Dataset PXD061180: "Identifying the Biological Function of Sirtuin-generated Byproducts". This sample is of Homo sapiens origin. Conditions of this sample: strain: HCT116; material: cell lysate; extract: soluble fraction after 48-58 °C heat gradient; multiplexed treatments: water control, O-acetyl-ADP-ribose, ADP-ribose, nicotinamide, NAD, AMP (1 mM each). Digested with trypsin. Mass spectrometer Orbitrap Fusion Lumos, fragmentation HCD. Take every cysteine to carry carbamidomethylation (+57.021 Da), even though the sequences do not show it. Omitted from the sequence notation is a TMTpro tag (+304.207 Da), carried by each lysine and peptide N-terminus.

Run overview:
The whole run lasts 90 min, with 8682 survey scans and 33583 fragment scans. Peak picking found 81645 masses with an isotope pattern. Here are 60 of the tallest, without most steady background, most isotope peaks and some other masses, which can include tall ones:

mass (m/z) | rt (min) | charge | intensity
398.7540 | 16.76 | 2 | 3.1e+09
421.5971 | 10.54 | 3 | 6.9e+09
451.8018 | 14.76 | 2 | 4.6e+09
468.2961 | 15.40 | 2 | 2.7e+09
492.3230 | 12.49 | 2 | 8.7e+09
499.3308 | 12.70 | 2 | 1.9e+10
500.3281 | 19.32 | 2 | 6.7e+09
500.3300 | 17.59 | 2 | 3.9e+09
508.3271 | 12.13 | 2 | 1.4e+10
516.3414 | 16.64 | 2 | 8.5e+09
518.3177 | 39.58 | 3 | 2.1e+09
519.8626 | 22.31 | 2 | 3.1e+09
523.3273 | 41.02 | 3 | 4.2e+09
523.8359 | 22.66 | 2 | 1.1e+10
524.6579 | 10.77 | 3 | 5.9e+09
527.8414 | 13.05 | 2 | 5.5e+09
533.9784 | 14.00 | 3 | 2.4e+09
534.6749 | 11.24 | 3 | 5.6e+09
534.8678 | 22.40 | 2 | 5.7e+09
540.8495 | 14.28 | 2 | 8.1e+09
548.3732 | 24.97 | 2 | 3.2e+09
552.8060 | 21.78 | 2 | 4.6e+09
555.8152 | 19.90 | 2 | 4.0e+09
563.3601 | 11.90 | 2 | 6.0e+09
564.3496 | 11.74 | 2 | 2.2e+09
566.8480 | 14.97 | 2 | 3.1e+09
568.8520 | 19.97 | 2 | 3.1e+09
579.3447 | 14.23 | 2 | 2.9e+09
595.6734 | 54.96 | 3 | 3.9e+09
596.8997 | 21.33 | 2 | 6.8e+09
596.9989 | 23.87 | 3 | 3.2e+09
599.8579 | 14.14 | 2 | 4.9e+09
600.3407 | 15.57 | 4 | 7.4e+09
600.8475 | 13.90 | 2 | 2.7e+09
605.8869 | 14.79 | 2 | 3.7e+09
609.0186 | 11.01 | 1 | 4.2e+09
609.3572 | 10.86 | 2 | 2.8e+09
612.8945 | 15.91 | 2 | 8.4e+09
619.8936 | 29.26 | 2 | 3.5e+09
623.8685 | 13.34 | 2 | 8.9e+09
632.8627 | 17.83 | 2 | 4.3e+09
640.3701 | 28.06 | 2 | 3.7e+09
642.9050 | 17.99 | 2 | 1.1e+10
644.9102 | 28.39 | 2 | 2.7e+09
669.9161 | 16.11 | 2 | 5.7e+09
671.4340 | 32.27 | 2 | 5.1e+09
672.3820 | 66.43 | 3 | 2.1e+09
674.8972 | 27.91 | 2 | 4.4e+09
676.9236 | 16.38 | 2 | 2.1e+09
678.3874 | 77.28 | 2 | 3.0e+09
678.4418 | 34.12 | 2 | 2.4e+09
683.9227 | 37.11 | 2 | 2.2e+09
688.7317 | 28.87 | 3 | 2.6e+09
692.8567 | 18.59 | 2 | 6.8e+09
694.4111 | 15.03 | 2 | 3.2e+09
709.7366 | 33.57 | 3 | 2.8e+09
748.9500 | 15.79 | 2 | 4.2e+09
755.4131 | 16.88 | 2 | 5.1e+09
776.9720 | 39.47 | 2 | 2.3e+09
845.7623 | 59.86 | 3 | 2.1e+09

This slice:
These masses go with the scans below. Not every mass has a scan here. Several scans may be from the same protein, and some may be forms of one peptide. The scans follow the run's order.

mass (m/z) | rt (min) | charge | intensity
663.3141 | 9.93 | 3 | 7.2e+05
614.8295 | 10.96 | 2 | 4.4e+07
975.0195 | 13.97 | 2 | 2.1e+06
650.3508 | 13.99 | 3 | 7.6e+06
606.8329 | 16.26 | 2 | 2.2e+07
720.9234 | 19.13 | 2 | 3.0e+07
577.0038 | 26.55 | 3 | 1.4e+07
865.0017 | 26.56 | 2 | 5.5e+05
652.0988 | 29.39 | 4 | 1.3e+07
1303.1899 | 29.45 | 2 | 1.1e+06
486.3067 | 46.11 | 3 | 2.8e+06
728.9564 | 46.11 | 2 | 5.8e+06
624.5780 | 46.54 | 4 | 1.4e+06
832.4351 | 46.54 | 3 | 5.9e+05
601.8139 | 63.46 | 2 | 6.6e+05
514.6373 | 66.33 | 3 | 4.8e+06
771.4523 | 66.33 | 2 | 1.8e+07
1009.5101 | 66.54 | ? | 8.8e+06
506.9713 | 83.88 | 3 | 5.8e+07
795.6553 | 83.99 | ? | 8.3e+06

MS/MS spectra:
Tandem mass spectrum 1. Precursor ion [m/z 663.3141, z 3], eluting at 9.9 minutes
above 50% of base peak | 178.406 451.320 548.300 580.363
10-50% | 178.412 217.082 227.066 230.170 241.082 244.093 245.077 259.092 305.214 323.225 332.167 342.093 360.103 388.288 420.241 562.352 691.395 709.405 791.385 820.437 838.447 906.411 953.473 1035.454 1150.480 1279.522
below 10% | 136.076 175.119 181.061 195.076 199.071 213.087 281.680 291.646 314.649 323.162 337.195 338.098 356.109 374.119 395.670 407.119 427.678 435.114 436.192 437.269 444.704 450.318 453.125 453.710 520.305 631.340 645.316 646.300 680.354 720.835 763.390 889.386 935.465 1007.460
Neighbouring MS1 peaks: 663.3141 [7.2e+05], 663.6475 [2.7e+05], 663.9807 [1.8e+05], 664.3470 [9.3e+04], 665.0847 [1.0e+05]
Peak labels:
y1	451.320
y2	580.363
b2	548.300
y3	709.405
b5	906.411
int. DE	245.077
b4	791.385
b1	420.241
b7	1150.480
b6	1035.454
y2-H2O	562.352
int. DE-H2O	227.066
int. EE-H2O	241.082
int. DE-CO	217.082
y5	953.473
intact tag	305.214
y4	838.447
int. DED	360.103
b8	1279.522
int. QD	244.093
y3-H2O	691.395
int. EE	259.092
y4-H2O	820.437
int. DED-H2O	342.093
int. EDE-H2O	356.109
b5-NH3	889.386
y2-H2O 2+	281.680
a4	763.390
int. EDE	374.119
b3-NH3	646.300
y5-H2O	935.465
a2	520.305
b3-H2O	645.316
a6	1007.460
Assignment: DQDQDEDEEEK
Probability: 0.99
Protein: General transcription factor IIF subunit 1 (GTF2F1, P35269)

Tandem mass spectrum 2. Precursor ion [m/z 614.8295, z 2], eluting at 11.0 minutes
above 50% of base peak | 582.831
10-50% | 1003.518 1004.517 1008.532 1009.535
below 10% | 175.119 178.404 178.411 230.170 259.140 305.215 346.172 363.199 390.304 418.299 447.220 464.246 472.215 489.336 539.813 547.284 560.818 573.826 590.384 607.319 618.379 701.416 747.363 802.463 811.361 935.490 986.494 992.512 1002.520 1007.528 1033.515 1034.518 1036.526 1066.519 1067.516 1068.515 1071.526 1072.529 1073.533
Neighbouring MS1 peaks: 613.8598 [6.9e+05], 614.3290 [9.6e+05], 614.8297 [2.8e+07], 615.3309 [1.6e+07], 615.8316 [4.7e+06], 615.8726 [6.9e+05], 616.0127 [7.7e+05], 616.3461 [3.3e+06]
Peak labels:
precursor-CH4SO 2+	582.831
b3	618.379
y1	175.119
b1	418.299
y5-CH4SO	547.284
y7-CH4SO	747.363
y3	363.199
y2-NH3	259.140
a3	590.384
b2	489.336
b6-H2O	935.490
y4-NH3	447.220
a1	390.304
b4-CH4SO	701.416
y4	464.246
b5-CH4SO	802.463
intact tag	305.215
y3-NH3	346.172
b7-H2O	1036.526
y7	811.361
Assignment: LAEM[Oxidation]TSTR
Probability: 0.90
Protein: Retinoblastoma-associated protein (RB1, P06400)

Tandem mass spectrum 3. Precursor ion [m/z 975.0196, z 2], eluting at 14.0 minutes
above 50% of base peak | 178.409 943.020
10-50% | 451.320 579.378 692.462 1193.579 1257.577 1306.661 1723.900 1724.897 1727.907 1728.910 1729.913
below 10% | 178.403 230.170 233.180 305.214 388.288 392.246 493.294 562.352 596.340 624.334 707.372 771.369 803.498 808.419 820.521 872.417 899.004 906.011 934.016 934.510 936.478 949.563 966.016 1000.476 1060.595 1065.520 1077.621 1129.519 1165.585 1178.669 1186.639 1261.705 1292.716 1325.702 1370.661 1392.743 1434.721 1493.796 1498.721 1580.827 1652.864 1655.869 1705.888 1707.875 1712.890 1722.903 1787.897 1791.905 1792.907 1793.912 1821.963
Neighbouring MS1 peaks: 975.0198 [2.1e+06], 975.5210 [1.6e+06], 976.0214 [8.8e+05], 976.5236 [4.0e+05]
Peak labels:
precursor-CH4SO 2+	943.020
y1	451.320
y2	579.378
b8-CH4SO	1193.579
y3	692.462
b9-CH4SO	1306.661
b8	1257.577
b3	624.334
y4	820.521
b7-CH4SO	1065.520
y5	949.563
b10-CH4SO	1434.721
b1	392.246
y6	1077.621
b7	1129.519
b4-CH4SO	707.372
intact tag	305.214
b9	1370.661
b6-CH4SO	936.478
y7	1178.669
b4	771.369
b2	493.294
y8-CH4SO	1261.705
y2-NH3	562.352
y10-CH4SO	1493.796
b6	1000.476
b10	1498.721
precursor-H2O 2+	966.016
b5	872.417
y9-CH4SO	1392.743
b5-CH4SO	808.419
a3	596.340
y4-NH3	803.498
y6-NH3	1060.595
y8	1325.702
Assignment: STMM[Oxidation]TQEQIQK
Probability: 0.99
Protein: Unconventional myosin-VI (MYO6, Q9UM54)

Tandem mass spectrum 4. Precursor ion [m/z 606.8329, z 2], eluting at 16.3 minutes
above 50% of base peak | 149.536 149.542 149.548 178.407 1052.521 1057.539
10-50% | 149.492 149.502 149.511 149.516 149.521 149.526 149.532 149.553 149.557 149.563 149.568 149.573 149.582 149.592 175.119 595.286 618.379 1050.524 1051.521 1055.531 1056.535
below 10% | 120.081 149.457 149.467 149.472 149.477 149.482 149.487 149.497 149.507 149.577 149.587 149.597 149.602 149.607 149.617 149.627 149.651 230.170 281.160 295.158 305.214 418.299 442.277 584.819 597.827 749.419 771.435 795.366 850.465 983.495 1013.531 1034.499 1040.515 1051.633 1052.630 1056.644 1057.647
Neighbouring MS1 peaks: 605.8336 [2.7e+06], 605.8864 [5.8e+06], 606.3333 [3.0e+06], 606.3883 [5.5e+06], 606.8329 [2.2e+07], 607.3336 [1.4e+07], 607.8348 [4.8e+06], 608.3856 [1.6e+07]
Compared with scan 2, this peptide measures about 15.99 Da lighter. Recurring here: scan 2's b1, b3 and y1. Moved by the same mass: that scan's y7 to 795.366.
Peak labels:
b3	618.379
y1	175.119
y5	595.286
b4	749.419
b1	418.299
y7	795.366
b5	850.465
precursor-H2O 2+	597.827
intact tag	305.214
Assignment: LAEMTSTR
Probability: 0.90
Protein: Retinoblastoma-associated protein (RB1, P06400)

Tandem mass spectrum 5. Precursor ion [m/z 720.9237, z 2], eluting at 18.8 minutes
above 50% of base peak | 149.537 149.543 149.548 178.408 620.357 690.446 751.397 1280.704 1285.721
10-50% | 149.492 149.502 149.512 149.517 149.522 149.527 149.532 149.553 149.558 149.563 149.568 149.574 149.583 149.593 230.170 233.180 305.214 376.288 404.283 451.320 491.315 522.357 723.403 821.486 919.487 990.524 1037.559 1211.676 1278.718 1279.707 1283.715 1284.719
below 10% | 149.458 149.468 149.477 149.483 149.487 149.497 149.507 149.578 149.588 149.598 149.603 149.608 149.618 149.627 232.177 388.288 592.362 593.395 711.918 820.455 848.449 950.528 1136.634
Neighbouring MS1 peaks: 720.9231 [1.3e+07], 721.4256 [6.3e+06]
Peak labels:
y4	690.446
b4	751.397
b3	620.357
b1	404.283
y1	451.320
y7	1037.559
y2	522.357
y5	821.486
intact tag	305.214
b7	990.524
a1	376.288
b6	919.487
a4	723.403
b2	491.315
precursor-H2O 2+	711.918
a3	592.362
y3	593.395
y6	950.528
b5	848.449
a5	820.455
Assignment: VSEMPAAK
Probability: 0.99
Protein: General transcription factor IIF subunit 1 (GTF2F1, P35269)

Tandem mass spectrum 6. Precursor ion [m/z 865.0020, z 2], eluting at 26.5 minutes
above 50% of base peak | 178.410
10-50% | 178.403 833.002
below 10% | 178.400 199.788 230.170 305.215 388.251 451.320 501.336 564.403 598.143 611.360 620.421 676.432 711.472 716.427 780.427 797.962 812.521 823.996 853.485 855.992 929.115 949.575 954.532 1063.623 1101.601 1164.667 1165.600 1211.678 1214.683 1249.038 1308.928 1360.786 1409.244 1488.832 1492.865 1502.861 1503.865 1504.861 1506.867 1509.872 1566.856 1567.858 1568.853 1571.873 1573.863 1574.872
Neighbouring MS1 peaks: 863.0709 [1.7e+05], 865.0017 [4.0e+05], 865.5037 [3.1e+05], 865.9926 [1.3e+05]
Peak labels:
precursor-CH4SO 2+	833.002
y1	451.320
y3	711.472
b8-CH4SO	1214.683
y4	812.521
b4-CH4SO	716.427
b2-CH4SO	501.336
b5-CH4SO	853.485
y2	564.403
y6	1063.623
b7-CH4SO	1101.601
y7	1164.667
y5	949.575
b7	1165.600
b6-CH4SO	954.532
intact tag	305.215
precursor-H2O 2+	855.992
b4	780.427
Assignment: M[Oxidation]LTNHTFIK
Probability: 0.90
Protein: Dual specificity mitogen-activated protein kinase kinase 2 (MAP2K2, P36507)

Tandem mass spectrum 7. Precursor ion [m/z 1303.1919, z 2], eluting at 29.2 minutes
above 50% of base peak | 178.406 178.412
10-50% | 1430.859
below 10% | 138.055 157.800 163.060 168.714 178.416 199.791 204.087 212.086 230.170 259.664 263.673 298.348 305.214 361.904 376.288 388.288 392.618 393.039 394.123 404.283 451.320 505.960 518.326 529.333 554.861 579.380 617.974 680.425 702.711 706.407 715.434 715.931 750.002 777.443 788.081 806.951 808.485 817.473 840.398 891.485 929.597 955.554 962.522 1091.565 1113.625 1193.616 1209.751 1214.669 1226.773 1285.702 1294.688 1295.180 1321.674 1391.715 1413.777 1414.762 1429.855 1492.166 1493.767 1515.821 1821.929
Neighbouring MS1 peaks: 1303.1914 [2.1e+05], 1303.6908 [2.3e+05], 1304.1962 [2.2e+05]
Peak labels:
b1	404.283
y1	451.320
y4	808.485
b8	1091.565
y5	955.554
b6	891.485
y9	1285.702
y3	680.425
b7	962.522
intact tag	305.214
b2	518.326
b4	706.407
y7	1113.625
b11	1391.715
b5	777.443
y10	1413.777
a1	376.288
y8	1214.669
y2	579.380
Assignment: VNSTANAETQATSAFQTQK
Probability: 0.99
Protein: Retinoblastoma-associated protein (RB1, P06400)

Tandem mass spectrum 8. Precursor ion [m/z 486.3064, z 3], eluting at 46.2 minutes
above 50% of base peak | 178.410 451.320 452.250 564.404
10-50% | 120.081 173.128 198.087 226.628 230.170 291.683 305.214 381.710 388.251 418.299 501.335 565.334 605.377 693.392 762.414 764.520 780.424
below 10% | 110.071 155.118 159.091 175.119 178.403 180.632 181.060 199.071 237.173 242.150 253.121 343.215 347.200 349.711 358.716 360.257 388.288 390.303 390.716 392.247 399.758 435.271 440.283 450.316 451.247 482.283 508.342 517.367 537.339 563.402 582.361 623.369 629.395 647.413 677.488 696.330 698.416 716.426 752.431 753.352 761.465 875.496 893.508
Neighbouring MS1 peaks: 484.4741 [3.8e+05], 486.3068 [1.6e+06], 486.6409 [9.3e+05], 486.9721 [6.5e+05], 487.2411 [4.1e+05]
Peak labels:
y1	451.320
b1	452.250
y2	564.404
b2	565.334
intact tag	305.214
b4-H2O	762.414
b4	780.424
y4	764.520
b3	693.392
b2-CH4SO	501.335
y3	677.488
b4-CH4SO	716.426
b3-CH4SO	629.395
a2	537.339
int. LQ	242.150
a4	752.431
b5	893.508
b5-H2O	875.496
Assignment: M[Oxidation]LQSLLK
Probability: 0.90
Also possible: M[Oxidation]LQSIIK, probability 0.05
Protein: Unconventional myosin-VI (MYO6, Q9UM54) (or a close relative)

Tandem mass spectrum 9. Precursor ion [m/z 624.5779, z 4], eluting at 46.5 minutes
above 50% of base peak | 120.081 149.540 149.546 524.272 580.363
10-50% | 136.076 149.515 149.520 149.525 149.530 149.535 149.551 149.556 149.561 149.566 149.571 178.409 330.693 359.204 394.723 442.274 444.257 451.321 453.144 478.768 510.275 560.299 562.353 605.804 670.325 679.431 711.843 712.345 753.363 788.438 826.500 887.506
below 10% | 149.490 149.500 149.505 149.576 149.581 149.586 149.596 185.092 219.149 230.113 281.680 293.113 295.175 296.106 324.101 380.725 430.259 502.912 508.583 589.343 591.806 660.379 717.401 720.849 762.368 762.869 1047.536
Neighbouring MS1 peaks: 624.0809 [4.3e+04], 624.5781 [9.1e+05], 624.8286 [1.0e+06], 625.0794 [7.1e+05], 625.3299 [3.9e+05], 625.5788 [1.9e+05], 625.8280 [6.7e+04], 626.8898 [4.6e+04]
Peak labels:
y2	580.363
b7 2+	524.272
F immonium	120.081
b5 2+	394.723
y1	451.321
y3	679.431
b6 2+	444.257
b9 2+	670.325
b6	887.506
y4	826.500
b4 2+	359.204
Y immonium	136.076
b1	442.274
b5	788.438
b8 2+	605.804
b10-H2O 2+ iso1	712.345
b10-H2O 2+	711.843
y2-H2O	562.353
b3 2+	330.693
int. CYE	453.144
b7	1047.536
int. TQ	230.113
b10 2+	720.849
b11-H2O 2+ iso1	762.869
b2 2+	295.175
b3	660.379
y2-H2O 2+	281.680
int. CY-CO	296.106
int. YE	293.113
b11-H2O 2+	762.368
b2	589.343
int. CY	324.101
b4	717.401
Assignment: HFAGAVCYETTQFVEK
Probability: 0.99
Protein: Unconventional myosin-VI (MYO6, Q9UM54)

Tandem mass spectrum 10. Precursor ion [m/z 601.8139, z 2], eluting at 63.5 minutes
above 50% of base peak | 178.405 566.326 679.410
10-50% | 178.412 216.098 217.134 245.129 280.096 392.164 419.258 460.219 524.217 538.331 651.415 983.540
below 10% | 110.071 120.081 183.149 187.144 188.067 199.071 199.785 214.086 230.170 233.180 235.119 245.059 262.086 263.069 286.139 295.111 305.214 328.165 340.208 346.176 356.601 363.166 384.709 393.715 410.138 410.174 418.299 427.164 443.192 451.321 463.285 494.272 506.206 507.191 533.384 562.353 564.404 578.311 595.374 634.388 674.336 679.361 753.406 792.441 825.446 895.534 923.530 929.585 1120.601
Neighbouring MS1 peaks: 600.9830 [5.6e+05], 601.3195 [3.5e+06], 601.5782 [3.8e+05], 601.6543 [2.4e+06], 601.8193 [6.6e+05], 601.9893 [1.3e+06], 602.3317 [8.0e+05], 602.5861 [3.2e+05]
Peak labels:
b2	566.326
b3	679.410
y2	280.096
b1	419.258
a2	538.331
a3	651.415
int. PF	245.129
y4	524.217
int. PFM[Oxidation]	392.164
int. PF-CO	217.134
y4-CH4SO	460.219
y2-CH4SO	216.098
y3	427.164
int. FM[Oxidation]	295.111
F immonium	120.081
b5	923.530
y4-NH3	507.191
intact tag	305.214
y2-NH3	263.069
y3-CH4SO	363.166
y2-H2O	262.086
a5	895.534
y3-NH3	410.138
y4-H2O	506.206
Assignment: NFIPFM[Oxidation]N
Probability: 0.99
Protein: Retinoblastoma-associated protein (RB1, P06400)

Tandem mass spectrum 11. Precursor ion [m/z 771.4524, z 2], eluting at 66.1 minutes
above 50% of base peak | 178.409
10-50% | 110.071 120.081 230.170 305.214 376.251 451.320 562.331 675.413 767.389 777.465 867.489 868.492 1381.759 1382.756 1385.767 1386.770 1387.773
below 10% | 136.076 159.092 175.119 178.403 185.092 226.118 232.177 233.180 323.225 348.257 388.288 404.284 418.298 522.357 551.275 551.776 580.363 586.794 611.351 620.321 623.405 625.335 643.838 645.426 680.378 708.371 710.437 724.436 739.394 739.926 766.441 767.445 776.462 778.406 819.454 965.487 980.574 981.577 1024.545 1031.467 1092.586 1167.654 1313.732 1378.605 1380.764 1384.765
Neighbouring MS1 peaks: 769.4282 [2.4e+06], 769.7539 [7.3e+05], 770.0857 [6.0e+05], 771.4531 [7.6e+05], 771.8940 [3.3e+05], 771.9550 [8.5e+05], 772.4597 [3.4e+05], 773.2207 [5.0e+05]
Peak labels:
y1	451.320
b1	376.251
intact tag	305.214
b2	562.331
b3	675.413
y4	867.489
y2	580.363
W immonium	159.092
b4	776.462
y3	766.441
a1	348.257
y5	980.574
Assignment: AWLTWEK
Probability: 0.99
Protein: Retinoblastoma-associated protein (RB1, P06400)

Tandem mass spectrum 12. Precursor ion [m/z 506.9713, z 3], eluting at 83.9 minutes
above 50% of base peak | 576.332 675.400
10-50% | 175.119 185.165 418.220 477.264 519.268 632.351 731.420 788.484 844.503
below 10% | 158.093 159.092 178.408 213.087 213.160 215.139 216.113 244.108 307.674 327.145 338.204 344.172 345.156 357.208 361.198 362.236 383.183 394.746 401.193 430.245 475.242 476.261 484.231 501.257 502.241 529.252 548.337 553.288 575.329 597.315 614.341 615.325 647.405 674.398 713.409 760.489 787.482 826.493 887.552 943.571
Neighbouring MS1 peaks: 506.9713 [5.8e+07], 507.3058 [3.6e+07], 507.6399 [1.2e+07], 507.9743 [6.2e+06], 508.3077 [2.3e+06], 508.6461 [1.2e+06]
Peak labels:
b4	675.400
b3	576.332
y5	632.351
y6	731.420
b2	477.264
y4	519.268
b5	788.484
y7	844.503
y3	418.220
int. VI-CO	185.165
y1	175.119
a4	647.405
a3	548.337
y5-H2O	614.341
int. VI	213.160
y6-H2O	713.409
W immonium	159.092
b6	887.552
y2-NH3	344.172
y4-NH3	502.241
int. GW	244.108
y3-NH3	401.193
y4-H2O	501.257
y1-NH3	158.093
y7-H2O	826.493
y2	361.198
a5	760.489
y5-NH3	615.325
int. TGW-H2O	327.145
int. GW-CO	216.113
int. TGW	345.156
int. LT	215.139
y5-H2O 2+	307.674
y6-H2O 2+	357.208
y8	943.571
b1	362.236
Assignment: GDVVIVLTGWR
Probability: 0.99
Protein: Pyruvate kinase PKM (PKM, P14618)

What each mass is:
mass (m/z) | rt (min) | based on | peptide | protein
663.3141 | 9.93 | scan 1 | DQDQDEDEEEK | GTF2F1
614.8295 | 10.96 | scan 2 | LAEM[Oxidation]TSTR | RB1
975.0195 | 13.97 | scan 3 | STMM[Oxidation]TQEQIQK | MYO6
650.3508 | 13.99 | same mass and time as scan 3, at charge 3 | STMM[Oxidation]TQEQIQK | MYO6
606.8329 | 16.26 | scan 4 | LAEMTSTR | RB1
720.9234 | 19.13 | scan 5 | VSEMPAAK | GTF2F1
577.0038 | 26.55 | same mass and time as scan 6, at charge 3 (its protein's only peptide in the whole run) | M[Oxidation]LTNHTFIK | MAP2K2 (rests on one peptide)
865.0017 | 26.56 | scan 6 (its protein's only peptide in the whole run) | M[Oxidation]LTNHTFIK | MAP2K2 (rests on one peptide)
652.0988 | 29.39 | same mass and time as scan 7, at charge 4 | VNSTANAETQATSAFQTQK | RB1
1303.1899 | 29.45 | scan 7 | VNSTANAETQATSAFQTQK | RB1
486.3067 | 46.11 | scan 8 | M[Oxidation]LQSLLK | MYO6 (or a close relative)
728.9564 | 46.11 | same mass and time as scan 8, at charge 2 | M[Oxidation]LQSLLK | MYO6 (or a close relative)
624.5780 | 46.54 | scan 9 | HFAGAVCYETTQFVEK | MYO6
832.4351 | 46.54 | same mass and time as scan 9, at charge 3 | HFAGAVCYETTQFVEK | MYO6
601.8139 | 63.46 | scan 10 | NFIPFM[Oxidation]N | RB1
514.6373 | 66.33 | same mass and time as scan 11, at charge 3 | AWLTWEK | RB1
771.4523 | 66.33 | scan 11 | AWLTWEK | RB1
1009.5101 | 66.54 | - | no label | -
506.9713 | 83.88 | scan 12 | GDVVIVLTGWR | PKM
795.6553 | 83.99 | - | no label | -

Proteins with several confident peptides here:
- Scans 1 and 5: 2 peptides of General transcription factor IIF subunit 1 (GTF2F1, P35269). These scans cover residues 184-194 and 414-421 of its 517 residues.
- Scans 2, 4, 7, 10 and 11: 4 peptides of Retinoblastoma-associated protein (RB1, P06400). These scans cover residues 74-80, 295-301, 622-640 and 901-908 of its 928 residues.
- Scans 3, 8 and 9: 3 peptides of Unconventional myosin-VI (MYO6, Q9UM54). These scans cover residues 581-596, 887-897 and 1288-1294 of its 1294 residues. 1 of the peptides could also come from a close relative.